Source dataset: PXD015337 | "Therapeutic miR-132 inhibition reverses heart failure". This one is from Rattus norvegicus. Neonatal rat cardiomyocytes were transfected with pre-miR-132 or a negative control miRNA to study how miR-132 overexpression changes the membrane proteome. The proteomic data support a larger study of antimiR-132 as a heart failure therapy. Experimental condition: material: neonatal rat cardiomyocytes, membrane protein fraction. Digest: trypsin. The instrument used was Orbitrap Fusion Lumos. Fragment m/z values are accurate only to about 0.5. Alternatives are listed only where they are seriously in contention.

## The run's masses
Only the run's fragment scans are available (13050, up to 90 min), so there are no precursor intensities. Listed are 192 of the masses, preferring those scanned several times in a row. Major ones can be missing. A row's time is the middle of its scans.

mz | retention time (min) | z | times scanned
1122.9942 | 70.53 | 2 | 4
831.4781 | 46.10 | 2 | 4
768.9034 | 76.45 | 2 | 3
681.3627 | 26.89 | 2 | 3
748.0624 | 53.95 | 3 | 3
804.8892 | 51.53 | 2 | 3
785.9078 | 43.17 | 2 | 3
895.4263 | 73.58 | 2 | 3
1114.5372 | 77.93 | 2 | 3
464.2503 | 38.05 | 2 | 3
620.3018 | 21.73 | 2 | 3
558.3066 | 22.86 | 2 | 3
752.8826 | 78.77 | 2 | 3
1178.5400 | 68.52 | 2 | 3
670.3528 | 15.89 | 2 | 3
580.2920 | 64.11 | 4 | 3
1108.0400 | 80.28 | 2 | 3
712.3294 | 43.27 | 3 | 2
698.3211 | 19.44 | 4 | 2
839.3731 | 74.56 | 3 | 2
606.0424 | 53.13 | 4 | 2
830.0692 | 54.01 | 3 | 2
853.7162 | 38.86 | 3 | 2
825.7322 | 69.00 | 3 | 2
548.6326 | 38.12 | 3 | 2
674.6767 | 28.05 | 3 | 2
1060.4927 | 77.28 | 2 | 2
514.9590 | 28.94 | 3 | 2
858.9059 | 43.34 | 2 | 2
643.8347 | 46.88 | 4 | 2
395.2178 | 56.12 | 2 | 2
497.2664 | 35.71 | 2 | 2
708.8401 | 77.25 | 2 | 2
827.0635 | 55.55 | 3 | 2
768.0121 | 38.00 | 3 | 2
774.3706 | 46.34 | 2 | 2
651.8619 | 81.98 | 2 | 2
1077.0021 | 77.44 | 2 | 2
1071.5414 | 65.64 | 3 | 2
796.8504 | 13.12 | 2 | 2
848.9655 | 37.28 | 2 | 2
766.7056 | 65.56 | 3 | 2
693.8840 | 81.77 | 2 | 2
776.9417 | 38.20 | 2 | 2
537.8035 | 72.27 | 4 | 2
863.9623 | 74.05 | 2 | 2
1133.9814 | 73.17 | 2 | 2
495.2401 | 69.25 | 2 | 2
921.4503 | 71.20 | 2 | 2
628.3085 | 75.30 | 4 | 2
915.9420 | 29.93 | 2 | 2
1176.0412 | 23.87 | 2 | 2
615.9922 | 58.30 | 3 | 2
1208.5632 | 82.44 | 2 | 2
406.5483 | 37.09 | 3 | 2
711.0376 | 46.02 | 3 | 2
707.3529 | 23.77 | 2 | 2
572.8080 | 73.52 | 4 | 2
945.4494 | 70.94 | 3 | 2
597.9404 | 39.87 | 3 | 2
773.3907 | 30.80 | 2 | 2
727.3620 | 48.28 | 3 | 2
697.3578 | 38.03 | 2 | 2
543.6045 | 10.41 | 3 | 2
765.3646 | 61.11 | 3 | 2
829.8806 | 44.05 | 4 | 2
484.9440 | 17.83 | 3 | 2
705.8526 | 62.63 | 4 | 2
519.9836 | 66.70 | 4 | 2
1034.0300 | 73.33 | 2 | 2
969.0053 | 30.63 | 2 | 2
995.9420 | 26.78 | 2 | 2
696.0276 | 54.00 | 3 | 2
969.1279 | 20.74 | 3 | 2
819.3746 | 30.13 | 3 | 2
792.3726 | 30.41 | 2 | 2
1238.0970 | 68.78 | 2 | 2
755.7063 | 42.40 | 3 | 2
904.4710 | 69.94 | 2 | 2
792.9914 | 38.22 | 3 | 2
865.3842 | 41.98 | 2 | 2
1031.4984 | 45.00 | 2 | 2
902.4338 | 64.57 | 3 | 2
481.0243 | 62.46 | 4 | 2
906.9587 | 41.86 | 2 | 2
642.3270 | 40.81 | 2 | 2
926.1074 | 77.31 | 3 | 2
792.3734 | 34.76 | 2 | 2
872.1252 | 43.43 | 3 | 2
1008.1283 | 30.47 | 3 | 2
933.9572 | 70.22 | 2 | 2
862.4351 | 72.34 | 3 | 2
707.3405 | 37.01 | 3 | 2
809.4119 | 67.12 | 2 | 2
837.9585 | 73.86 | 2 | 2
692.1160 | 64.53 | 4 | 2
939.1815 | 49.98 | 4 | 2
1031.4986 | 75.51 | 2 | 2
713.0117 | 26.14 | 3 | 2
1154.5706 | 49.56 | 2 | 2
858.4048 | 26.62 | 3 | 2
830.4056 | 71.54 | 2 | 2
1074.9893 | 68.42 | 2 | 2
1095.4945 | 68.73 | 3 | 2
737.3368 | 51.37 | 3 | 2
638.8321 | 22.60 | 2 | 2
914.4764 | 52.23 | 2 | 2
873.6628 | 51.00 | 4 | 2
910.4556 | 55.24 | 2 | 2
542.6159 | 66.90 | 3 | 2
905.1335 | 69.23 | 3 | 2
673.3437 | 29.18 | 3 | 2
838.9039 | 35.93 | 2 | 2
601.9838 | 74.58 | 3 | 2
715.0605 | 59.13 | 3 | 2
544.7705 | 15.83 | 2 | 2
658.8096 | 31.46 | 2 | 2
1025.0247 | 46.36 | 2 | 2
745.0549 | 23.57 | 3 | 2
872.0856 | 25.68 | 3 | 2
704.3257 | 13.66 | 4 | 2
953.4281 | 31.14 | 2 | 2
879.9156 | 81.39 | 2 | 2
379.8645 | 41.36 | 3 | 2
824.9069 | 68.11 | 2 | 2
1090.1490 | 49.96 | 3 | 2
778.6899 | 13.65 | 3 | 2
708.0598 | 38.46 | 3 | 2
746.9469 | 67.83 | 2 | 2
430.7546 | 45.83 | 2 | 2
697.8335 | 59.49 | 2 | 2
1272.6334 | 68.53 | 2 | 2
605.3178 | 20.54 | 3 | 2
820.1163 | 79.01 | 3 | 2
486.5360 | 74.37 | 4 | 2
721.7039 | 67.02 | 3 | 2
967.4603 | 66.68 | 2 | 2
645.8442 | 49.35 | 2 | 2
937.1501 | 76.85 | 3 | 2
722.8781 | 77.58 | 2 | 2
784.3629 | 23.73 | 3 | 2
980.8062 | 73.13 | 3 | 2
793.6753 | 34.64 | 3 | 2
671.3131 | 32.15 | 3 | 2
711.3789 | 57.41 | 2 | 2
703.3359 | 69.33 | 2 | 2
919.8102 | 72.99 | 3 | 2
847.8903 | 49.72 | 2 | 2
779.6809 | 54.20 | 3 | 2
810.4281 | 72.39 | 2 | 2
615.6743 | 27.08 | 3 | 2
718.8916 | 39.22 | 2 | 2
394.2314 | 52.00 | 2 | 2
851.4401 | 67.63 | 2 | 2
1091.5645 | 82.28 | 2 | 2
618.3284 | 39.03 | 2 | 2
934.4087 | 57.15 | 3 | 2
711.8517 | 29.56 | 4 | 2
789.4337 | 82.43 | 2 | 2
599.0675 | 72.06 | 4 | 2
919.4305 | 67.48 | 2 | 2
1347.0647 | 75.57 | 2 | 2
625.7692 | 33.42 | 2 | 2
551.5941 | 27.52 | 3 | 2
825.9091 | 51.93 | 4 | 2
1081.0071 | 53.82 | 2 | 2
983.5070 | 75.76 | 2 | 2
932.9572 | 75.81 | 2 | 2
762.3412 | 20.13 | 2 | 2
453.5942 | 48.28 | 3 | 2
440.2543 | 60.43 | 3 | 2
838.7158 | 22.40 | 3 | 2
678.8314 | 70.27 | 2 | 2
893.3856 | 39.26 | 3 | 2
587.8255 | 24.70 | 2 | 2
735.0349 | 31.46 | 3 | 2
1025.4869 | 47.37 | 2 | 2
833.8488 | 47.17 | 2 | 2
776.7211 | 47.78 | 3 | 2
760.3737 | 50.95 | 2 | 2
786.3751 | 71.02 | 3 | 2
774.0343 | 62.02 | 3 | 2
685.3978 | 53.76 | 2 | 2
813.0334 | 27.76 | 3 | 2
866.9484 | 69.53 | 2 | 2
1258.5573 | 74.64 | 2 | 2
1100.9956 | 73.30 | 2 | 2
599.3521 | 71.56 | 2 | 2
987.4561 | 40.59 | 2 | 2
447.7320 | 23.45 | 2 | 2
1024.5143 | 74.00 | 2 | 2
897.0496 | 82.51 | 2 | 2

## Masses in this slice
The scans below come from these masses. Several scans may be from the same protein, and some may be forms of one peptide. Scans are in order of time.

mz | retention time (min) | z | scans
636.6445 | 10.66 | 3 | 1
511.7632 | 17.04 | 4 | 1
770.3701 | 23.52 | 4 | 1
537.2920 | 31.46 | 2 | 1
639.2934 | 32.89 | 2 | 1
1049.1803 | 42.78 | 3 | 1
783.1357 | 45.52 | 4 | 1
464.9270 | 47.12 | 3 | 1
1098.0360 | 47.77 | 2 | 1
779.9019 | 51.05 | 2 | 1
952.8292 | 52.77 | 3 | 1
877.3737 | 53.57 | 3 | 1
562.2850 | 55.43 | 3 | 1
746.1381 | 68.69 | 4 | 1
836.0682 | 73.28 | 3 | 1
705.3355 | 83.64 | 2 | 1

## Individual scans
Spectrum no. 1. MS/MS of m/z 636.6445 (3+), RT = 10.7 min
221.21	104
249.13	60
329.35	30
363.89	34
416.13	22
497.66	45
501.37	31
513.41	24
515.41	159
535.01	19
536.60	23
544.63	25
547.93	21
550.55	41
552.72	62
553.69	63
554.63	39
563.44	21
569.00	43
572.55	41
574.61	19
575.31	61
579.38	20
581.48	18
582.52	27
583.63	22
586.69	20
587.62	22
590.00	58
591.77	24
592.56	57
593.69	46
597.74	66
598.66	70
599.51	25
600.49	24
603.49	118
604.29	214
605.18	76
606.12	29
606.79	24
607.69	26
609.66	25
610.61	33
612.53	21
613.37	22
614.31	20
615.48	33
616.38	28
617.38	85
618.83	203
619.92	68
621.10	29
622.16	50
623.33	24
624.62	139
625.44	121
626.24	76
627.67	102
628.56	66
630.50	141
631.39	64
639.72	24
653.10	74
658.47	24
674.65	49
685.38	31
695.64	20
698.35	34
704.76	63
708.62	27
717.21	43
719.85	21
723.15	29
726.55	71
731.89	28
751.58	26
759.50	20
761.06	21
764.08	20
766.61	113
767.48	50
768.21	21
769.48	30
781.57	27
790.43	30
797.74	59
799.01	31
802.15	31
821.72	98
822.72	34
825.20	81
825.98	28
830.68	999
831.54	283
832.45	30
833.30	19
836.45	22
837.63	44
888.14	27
Best hit: GEKGEPGGAGADGVPGKDGPR (prob. 99%)
What each peak is:
329.35  y3
501.37  b5
627.67  y14(2+)
726.55  y7

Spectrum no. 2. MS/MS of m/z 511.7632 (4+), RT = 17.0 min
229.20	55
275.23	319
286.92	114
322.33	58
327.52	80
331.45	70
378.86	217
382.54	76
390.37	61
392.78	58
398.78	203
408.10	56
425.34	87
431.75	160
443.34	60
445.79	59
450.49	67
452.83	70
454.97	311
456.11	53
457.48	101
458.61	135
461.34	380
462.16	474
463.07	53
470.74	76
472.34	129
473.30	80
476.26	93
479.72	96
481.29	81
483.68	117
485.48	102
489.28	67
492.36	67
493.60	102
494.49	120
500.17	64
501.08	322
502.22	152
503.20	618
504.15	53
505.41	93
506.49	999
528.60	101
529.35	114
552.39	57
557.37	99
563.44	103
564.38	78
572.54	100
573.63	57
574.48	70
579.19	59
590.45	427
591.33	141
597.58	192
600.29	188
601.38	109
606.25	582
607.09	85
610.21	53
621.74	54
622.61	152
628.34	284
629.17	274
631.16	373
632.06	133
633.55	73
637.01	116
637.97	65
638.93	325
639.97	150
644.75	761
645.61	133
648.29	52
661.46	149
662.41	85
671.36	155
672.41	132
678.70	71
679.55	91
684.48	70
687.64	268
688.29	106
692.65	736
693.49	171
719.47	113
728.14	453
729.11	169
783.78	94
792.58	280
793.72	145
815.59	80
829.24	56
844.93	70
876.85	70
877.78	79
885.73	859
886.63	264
Best hit: QEAEEAKEALLQASRDQK (prob. 90%)
What each peak is:
275.23  y2
885.73  b16(2+)

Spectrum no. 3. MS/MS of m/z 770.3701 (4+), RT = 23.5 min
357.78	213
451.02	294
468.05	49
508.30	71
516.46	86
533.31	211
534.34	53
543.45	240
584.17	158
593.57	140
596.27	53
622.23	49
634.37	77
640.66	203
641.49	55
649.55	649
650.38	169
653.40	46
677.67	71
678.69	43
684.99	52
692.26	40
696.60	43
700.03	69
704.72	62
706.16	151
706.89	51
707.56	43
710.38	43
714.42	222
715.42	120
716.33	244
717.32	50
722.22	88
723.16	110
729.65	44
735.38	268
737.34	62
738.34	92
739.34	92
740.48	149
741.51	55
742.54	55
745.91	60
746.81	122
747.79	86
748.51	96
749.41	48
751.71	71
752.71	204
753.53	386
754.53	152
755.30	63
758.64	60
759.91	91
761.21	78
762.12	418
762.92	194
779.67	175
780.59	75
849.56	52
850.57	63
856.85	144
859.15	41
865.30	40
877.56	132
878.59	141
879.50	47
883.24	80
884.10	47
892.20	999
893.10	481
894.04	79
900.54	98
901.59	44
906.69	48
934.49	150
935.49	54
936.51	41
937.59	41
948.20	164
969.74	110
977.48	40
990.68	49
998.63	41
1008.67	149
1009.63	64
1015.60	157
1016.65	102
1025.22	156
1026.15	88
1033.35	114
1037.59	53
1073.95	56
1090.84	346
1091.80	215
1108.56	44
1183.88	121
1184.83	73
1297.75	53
Best hit: GGPGERGEHGPPGPAGFPGAPGQNGEPGAKGER (prob. 99%)
What each peak is:
357.78  y7(2+)
451.02  y9(2+)
516.46  b11(2+)
593.57  b13(2+)
706.16  b16(2+)
714.42  y7
715.42  y7 13C
740.48  b8
741.51  b8 13C
779.67  b17(2+)
856.85  b19(2+)
877.56  b9
892.20  b20(2+)
900.54  y9
901.59  y9 13C
934.49  b10
935.49  b10 13C
1033.35  b23(2+)

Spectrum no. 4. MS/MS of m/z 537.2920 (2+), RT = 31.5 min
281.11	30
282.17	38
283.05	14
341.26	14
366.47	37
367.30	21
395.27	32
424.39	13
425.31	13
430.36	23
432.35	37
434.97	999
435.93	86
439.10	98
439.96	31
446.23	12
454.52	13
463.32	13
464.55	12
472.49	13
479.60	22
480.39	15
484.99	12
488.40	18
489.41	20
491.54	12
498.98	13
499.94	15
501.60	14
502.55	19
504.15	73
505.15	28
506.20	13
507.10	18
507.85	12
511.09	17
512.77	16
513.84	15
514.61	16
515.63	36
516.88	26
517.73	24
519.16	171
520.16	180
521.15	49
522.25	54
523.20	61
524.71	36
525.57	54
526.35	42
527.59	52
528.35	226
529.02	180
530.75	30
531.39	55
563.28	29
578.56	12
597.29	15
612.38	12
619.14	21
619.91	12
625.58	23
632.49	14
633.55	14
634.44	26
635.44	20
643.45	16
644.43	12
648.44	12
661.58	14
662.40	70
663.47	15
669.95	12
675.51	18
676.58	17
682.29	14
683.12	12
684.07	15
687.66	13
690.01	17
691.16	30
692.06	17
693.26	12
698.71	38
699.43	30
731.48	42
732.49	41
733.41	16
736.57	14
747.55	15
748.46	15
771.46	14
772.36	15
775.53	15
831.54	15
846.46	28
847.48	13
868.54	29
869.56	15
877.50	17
Best hit: QVALMVQER (prob. 70%)
What each peak is:
281.11  b3-18
282.17  b3-17
395.27  b4-17
432.35  y3
528.35  parent-18(2+)
531.39  y4
662.40  y5
663.47  y5 13C
846.46  y7
847.48  y7 13C

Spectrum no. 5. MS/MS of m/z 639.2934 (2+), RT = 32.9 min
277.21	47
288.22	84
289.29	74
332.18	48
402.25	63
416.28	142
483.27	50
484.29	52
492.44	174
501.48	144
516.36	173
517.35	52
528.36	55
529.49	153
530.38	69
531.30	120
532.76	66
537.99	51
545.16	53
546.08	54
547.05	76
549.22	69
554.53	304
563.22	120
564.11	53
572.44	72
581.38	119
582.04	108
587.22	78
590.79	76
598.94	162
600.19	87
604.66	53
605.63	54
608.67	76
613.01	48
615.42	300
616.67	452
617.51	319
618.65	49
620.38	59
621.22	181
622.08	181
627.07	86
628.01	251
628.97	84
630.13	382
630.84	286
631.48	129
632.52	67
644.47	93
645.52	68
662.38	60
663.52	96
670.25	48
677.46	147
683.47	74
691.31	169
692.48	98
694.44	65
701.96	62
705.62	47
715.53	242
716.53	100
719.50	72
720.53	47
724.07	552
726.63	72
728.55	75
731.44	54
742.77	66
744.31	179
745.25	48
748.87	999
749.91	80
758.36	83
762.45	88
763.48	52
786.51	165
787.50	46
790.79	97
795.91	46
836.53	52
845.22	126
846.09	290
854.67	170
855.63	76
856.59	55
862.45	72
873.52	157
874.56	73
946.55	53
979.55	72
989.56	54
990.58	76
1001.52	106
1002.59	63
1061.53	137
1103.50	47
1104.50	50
Best hit: SEDC[+57.0215]AADLQLR (prob. 99%)
What each peak is:
288.22  y2
332.18  b3
416.28  y3
492.44  b4
529.49  y4
530.38  y4 13C
531.30  y9(2+)
545.16  b5-18
563.22  b5
564.11  b5 13C
630.13  parent-18(2+)
644.47  y5
715.53  y6
716.53  y6 13C
731.44  b7-18
786.51  y7
787.50  y7 13C
862.45  b8
946.55  y8
990.58  b9
1061.53  y9
1103.50  b10

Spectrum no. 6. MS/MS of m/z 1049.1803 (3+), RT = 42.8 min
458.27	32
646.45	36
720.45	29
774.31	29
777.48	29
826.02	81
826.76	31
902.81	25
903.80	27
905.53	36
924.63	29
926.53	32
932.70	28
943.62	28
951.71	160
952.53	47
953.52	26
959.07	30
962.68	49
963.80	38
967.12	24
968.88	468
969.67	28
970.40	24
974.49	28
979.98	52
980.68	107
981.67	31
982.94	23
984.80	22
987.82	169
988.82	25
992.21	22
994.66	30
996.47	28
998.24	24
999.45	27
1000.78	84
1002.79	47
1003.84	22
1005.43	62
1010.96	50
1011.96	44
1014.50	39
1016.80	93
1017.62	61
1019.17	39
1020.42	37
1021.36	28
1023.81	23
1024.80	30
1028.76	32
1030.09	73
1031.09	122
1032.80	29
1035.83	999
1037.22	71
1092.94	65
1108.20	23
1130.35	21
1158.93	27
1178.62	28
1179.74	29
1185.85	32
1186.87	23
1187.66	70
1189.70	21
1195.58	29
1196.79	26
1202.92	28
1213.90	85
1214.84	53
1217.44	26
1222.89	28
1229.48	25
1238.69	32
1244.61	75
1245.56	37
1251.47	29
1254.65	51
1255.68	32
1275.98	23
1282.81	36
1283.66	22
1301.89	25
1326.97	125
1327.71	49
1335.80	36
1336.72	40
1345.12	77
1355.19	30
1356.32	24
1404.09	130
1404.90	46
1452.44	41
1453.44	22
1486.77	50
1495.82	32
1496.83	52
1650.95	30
Best hit: GGAGPPGPEGGKGPAGPPGPP[+15.9949]GTSGPPGLQGMPGER (prob. 65%) / GGAGPPGPEGGKGPAGPPGPPGTSGPPGLQGM[+15.9949]PGER (prob. 20%)
What each peak is under the best match:
458.27  y4
774.31  y7
826.02  y17(2+)
951.71  y20(2+)
968.88  y32(3+)
979.98  y21(2+)
987.82  y33(3+)
1187.66  b15
1195.58  y12
1213.90  y27(2+)
1244.61  b16
1245.56  b16 13C
1326.97  y29(2+)
1355.19  y30(2+)
1404.09  y31(2+)
1495.82  b19

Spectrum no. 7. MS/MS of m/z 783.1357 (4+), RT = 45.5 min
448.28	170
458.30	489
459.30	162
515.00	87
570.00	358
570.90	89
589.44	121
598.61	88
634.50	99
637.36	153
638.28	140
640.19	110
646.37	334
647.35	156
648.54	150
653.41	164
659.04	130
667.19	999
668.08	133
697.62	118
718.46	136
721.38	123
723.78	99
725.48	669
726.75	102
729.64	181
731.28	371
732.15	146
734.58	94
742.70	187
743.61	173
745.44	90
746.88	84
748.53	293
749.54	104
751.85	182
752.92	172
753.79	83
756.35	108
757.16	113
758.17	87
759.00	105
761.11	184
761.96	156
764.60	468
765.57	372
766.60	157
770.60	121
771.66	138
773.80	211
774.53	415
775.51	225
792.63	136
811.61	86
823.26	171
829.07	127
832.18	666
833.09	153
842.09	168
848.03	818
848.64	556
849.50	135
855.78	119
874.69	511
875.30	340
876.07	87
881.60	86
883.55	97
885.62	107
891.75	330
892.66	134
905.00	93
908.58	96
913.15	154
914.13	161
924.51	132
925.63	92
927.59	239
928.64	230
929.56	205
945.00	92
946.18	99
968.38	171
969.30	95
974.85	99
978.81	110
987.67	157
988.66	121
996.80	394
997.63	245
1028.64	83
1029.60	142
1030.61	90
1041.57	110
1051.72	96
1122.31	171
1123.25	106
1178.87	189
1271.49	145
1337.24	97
Best hit: GGAGPPGPEGGKGPAGPPGPPGTSGPPGLQGMPGER (prob. 90%)
What each peak is:
458.30  y4
459.30  y4 13C
570.00  y11(2+)
589.44  y5
646.37  y6
647.35  y6 13C
748.53  b19(2+)
774.53  y7
775.51  y7 13C
924.51  b23(2+)
968.38  b24(2+)
996.80  b25(2+)
1041.57  y10
1122.31  b28(2+)
1178.87  b29(2+)
1271.49  b31(2+)

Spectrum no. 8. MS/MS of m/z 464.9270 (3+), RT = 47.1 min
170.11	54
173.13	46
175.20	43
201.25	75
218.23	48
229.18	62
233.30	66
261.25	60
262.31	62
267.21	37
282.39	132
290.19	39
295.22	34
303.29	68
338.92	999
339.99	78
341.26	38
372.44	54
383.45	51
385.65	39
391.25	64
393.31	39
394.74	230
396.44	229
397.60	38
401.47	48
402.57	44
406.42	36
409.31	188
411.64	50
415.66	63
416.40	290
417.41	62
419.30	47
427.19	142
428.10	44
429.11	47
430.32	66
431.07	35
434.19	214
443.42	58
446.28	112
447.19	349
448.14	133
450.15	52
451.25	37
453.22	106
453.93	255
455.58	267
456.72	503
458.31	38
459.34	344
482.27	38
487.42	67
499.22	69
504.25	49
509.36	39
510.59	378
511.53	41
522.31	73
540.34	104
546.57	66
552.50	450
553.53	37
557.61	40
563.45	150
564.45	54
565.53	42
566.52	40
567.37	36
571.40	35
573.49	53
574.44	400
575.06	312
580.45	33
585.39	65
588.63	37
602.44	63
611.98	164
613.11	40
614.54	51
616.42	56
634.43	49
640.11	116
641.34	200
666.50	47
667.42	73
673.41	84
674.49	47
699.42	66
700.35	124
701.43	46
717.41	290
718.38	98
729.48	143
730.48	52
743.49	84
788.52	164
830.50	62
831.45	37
Best hit: NMKLDDLFLKR (prob. 99%)
What each peak is:
175.20  y1
282.39  y4(2+)
303.29  y2
338.92  y5(2+)
396.44  y6(2+)
416.40  y3
417.41  y3 13C
427.19  y10(3+)
453.93  y7(2+)
459.34  parent-18(3+)
487.42  b4
510.59  y8(2+)
563.45  y4
564.45  y4 13C
574.44  y9(2+)
602.44  b5
640.11  y10(2+)
717.41  b6
718.38  b6 13C
830.50  b7
831.45  b7 13C

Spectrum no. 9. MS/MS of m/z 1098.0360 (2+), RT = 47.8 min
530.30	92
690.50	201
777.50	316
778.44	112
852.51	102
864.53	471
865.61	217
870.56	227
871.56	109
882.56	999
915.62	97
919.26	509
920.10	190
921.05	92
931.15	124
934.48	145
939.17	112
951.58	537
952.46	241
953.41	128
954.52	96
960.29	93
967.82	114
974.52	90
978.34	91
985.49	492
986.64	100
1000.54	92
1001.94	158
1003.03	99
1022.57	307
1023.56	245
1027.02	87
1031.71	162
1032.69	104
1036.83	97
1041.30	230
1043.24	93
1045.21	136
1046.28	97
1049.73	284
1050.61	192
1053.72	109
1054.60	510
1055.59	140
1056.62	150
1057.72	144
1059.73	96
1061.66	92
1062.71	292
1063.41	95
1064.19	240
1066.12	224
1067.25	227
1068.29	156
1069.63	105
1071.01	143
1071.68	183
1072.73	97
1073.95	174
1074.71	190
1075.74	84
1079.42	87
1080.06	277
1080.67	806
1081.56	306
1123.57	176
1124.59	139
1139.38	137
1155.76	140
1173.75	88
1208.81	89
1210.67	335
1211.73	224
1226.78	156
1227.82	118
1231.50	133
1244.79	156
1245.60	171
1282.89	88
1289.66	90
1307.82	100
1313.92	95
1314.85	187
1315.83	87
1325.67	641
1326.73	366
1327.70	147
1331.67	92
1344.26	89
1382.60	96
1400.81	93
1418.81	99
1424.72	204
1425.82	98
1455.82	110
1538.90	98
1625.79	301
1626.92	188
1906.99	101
Best hit: ILTLESNVDSTASSSC[+57.0215]QINR (prob. 99%)
What each peak is:
530.30  y4
690.50  y5
777.50  y6
778.44  y6 13C
852.51  b8-18
864.53  y7
865.61  y7 13C
870.56  b8
871.56  b8 13C
934.48  y8-17 or y17(2+)
951.58  y8
952.46  y8 13C
1022.57  y9
1023.56  y9 13C
1054.60  b10-18
1123.57  y10
1124.59  y10 13C
1155.76  b11-18
1173.75  b11
1210.67  y11
1211.73  y11 13C
1226.78  b12-18
1227.82  b12-18 13C
1244.79  b12
1325.67  y12
1326.73  y12 13C
1331.67  b13
1400.81  b14-18
1418.81  b14
1424.72  y13
1425.82  y13 13C
1538.90  y14
1625.79  y15
1626.92  y15 13C
1906.99  b18

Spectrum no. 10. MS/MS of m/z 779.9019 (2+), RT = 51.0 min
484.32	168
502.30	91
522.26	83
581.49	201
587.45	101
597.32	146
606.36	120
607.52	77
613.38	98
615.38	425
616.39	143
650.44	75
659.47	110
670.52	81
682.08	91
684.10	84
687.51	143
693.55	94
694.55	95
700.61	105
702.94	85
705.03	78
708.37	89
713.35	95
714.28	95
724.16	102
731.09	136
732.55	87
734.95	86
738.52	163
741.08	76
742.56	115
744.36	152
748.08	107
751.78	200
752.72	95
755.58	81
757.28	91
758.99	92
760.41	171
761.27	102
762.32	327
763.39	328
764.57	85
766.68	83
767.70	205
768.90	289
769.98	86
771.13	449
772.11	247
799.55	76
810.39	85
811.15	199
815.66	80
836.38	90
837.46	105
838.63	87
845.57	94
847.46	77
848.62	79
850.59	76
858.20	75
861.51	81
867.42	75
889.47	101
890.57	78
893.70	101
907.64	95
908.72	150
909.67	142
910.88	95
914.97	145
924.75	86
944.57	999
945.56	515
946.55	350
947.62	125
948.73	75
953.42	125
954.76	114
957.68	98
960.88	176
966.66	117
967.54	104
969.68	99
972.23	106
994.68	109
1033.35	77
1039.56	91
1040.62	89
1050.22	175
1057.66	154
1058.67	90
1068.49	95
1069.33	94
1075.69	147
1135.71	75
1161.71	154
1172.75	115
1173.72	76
Best hit: TGDLDLPSPASGTSLK (prob. 90%)
What each peak is:
484.32  b5-18
502.30  b5
597.32  b6-18
615.38  b6
616.39  b6 13C
760.41  y8
761.27  y8 13C
771.13  parent-18(2+)
799.55  b8
847.46  y9
944.57  y10
945.56  y10 13C
1057.66  y11
1058.67  y11 13C
1172.75  y12
1173.72  y12 13C

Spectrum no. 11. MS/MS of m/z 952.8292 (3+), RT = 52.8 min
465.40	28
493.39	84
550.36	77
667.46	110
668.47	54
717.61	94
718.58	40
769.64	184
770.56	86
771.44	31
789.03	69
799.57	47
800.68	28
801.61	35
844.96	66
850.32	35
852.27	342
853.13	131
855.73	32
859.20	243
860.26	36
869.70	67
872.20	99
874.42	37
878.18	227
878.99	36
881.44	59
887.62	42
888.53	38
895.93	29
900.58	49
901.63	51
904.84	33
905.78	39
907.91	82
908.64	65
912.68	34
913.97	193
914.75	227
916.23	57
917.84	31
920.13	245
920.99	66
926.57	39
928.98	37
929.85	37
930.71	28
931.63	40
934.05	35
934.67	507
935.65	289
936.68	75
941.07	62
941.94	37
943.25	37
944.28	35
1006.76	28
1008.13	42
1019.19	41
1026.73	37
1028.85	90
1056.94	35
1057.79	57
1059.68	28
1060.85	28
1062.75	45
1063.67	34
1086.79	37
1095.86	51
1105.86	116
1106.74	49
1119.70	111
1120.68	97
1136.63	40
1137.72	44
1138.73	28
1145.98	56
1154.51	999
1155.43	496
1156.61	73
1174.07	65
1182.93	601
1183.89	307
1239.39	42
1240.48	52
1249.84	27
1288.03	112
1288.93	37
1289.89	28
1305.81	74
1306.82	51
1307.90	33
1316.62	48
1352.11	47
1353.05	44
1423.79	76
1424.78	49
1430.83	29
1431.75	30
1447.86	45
Best hit: GPAGPIGPPGPAGQPGDKGEGGAPGLPGIAGPR (prob. 99%)
What each peak is:
493.39  b6
550.36  b7
667.46  y7
668.47  y7 13C
717.61  y16(2+)
852.27  y19(2+)
859.20  y29(3+)
872.20  y30-18(3+) or y30-17(3+)
878.18  y30(3+)
934.67  y10
935.65  y10 13C
1028.85  y23(2+)
1062.75  y12
1063.67  y12 13C
1105.86  y25(2+)
1119.70  y13
1120.68  y13 13C
1136.63  b14-18
1154.51  y26(2+) or b14
1182.93  y27(2+)
1288.03  y29(2+)
1305.81  y15
1306.82  y15 13C
1423.79  b17
1424.78  b17 13C

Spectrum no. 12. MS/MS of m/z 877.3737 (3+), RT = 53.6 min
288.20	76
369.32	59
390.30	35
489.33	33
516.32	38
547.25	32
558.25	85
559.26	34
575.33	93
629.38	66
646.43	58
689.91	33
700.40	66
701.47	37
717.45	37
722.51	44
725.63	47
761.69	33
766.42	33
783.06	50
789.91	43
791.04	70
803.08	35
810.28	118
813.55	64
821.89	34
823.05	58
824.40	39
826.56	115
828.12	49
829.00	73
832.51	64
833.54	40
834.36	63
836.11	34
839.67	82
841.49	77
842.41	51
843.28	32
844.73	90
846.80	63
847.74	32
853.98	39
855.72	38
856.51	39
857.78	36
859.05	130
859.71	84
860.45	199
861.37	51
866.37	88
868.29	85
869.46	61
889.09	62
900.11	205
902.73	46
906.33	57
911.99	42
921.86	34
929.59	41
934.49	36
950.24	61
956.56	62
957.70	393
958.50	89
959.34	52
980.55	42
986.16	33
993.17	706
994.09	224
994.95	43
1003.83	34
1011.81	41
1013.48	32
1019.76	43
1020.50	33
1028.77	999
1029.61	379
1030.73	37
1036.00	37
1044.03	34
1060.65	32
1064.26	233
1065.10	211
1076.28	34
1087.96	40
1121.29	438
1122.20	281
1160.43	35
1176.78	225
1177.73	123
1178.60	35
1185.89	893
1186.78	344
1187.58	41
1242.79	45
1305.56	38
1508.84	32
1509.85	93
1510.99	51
Best hit: FLENAAADFSDEDEDEDIDGREK (prob. 99%)
What each peak is:
390.30  b3
489.33  y4
558.25  b5-17
559.26  b5-17 13C
575.33  b5
646.43  b6
783.06  y13(2+)
826.56  y14(2+) or b15-18(2+)
900.11  y15(2+) or b16(2+)
957.70  y16(2+) or b17(2+)
993.17  y17(2+)
1028.77  y18(2+)
1064.26  y19(2+)
1121.29  y20(2+)
1176.78  y21-18(2+) or y21-17(2+)
1185.89  y21(2+)

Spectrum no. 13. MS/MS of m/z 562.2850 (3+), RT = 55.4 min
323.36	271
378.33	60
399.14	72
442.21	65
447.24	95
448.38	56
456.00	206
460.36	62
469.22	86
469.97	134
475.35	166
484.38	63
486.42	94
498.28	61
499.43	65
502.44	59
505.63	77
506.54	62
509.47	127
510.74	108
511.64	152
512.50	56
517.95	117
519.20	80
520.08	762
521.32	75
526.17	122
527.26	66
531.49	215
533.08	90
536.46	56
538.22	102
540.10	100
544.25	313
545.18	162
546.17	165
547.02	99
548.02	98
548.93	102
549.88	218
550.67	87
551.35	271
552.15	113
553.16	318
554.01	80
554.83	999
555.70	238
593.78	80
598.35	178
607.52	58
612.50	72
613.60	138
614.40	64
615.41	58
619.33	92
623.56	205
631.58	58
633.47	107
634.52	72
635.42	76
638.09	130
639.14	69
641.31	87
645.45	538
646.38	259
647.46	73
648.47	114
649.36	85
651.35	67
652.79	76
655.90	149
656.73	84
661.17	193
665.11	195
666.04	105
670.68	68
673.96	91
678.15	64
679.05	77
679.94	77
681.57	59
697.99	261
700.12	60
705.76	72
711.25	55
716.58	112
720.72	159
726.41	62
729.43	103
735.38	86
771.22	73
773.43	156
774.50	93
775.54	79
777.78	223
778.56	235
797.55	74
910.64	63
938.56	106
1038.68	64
Best hit: no confident match

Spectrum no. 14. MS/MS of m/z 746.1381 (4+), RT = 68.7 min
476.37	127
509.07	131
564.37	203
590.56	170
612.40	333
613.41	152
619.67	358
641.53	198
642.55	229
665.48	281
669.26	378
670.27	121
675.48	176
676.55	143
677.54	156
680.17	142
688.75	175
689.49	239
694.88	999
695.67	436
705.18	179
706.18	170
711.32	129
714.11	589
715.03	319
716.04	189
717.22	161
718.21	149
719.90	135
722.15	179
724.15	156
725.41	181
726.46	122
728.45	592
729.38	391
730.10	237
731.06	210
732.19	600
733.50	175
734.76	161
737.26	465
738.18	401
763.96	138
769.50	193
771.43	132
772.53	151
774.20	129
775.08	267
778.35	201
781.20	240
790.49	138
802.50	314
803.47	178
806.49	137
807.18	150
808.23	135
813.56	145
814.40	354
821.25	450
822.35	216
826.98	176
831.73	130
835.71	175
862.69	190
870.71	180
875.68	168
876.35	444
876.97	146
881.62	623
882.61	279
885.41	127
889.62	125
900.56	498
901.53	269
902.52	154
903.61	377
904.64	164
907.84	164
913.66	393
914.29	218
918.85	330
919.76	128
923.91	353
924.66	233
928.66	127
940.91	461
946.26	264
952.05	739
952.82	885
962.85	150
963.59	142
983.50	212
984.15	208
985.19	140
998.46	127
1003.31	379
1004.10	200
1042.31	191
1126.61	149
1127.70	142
Best hit: KDIWVEEPESKDVPAIEITHTFLER (prob. 99%)
What each peak is:
564.37  y4
619.67  y16(3+)
665.48  y5 or y11(2+)
694.88  y18(3+)
714.11  y12(2+)
771.43  b6
778.35  b13(2+)
802.50  y6
803.47  y6 13C
821.25  y14(2+)
826.98  b14(2+)
862.69  b15(2+)
900.56  b7
901.53  b7 13C
903.61  y7
904.64  y7 13C
913.66  y23(3+)
918.85  b16(2+)
928.66  y16(2+)
952.05  y24(3+)
983.50  b17(2+)
1126.61  b9

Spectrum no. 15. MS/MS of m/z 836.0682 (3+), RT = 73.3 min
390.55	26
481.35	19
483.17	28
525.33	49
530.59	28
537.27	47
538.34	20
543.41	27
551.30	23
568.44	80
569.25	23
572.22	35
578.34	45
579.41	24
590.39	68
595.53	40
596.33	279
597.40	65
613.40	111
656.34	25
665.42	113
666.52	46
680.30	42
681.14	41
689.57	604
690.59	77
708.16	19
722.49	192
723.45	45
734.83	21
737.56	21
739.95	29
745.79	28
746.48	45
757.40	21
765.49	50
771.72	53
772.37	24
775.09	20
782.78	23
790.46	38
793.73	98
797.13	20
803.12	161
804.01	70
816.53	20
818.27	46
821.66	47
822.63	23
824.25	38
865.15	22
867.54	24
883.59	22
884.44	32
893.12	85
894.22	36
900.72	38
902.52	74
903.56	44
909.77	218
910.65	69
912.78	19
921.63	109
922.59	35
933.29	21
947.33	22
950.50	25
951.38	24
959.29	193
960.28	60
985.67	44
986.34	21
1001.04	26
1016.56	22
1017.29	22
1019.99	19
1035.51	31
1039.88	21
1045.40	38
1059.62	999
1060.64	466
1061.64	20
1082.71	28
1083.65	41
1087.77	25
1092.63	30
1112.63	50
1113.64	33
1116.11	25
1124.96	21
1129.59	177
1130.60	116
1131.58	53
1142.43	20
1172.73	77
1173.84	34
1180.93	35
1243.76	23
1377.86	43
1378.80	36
Best hit: GSDC[+57.0215]GIVNVNIPTSGAEIGGAFGGEK (prob. 99%)
What each peak is:
665.42  y7
666.52  y7 13C
689.57  y15(2+)
722.49  y8
723.45  y8 13C
803.12  y17(2+)
893.12  b18(2+)
902.52  b9
903.56  b9 13C
909.77  y19(2+)
921.63  b19(2+)
959.29  y20(2+)
1016.56  b10
1092.63  y12
1112.63  b11-17
1113.64  b11-17 13C
1129.59  b11
1130.60  b11 13C
1377.86  y15
1378.80  y15 13C

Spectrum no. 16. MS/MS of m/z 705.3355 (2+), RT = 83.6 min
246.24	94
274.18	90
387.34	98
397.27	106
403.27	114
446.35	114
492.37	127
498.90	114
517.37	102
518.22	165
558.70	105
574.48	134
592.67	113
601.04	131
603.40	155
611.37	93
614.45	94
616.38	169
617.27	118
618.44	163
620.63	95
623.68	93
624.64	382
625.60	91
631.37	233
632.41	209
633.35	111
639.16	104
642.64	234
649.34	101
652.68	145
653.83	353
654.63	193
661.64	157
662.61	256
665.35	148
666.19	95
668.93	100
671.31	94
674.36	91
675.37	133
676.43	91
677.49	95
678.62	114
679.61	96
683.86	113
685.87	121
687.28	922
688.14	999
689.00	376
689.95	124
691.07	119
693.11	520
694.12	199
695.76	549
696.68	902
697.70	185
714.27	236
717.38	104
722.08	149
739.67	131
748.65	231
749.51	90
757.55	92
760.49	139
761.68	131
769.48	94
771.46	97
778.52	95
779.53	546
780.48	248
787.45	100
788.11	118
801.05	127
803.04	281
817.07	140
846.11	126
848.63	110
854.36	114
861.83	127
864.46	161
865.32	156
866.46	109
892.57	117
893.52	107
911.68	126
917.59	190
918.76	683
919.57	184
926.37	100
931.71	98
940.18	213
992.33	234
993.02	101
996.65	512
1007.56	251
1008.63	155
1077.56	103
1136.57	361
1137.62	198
Best hit: C[+57.0215]LEDIFDALEGK (prob. 99%)
What each peak is:
246.24  a2
274.18  b2
403.27  b3
446.35  y4
517.37  y5
518.22  b4
603.40  a5
631.37  b5
632.41  y6
633.35  y6 13C
696.68  parent-18(2+)
779.53  y7
780.48  y7 13C
892.57  y8
1007.56  y9
1008.63  y9 13C
1077.56  b9
1136.57  y10
1137.62  y10 13C

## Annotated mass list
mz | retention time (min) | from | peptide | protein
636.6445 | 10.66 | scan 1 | GEKGEPGGAGADGVPGKDGPR | Col3a1
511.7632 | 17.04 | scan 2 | QEAEEAKEALLQASRDQK | Msn
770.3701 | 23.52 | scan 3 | GGPGERGEHGPPGPAGFPGAPGQNGEPGAKGER | Col3a1
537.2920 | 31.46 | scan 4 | QVALMVQER (uncertain) | Aldh7a1, if the peptide is right
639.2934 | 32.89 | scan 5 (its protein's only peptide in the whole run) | SEDC[+57.0215]AADLQLR | Itga9 (rests on one peptide)
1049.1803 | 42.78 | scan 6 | GGAGPPGPEGGKGPAGPPGPP[+15.9949]GTSGPPGLQGMPGER (site uncertain) | Col3a1
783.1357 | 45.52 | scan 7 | GGAGPPGPEGGKGPAGPPGPPGTSGPPGLQGMPGER | Col3a1
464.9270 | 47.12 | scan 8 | NMKLDDLFLKR | Lrpprc
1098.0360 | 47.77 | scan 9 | ILTLESNVDSTASSSC[+57.0215]QINR | Strn
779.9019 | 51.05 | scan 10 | TGDLDLPSPASGTSLK | Pcolce
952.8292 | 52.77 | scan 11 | GPAGPIGPPGPAGQPGDKGEGGAPGLPGIAGPR | Col3a1
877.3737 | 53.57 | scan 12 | FLENAAADFSDEDEDEDIDGREK | Strn
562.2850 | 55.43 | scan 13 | unassigned | -
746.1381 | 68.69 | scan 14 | KDIWVEEPESKDVPAIEITHTFLER | Maoa
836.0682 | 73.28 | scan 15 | GSDC[+57.0215]GIVNVNIPTSGAEIGGAFGGEK | Aldh7a1
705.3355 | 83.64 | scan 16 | C[+57.0215]LEDIFDALEGK | Cpt2

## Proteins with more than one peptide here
- Scans 1, 3, 6, 7 and 11: 4 peptides of Collagen alpha-1(III) chain (Col3a1, P13941). These scans cover residues 695-730 and 740-826 of its 1463 residues.
- Scans 9 and 12: 2 peptides of Striatin (Strn, P70483). These scans cover residues 236-258 and 650-669 of its 780 residues.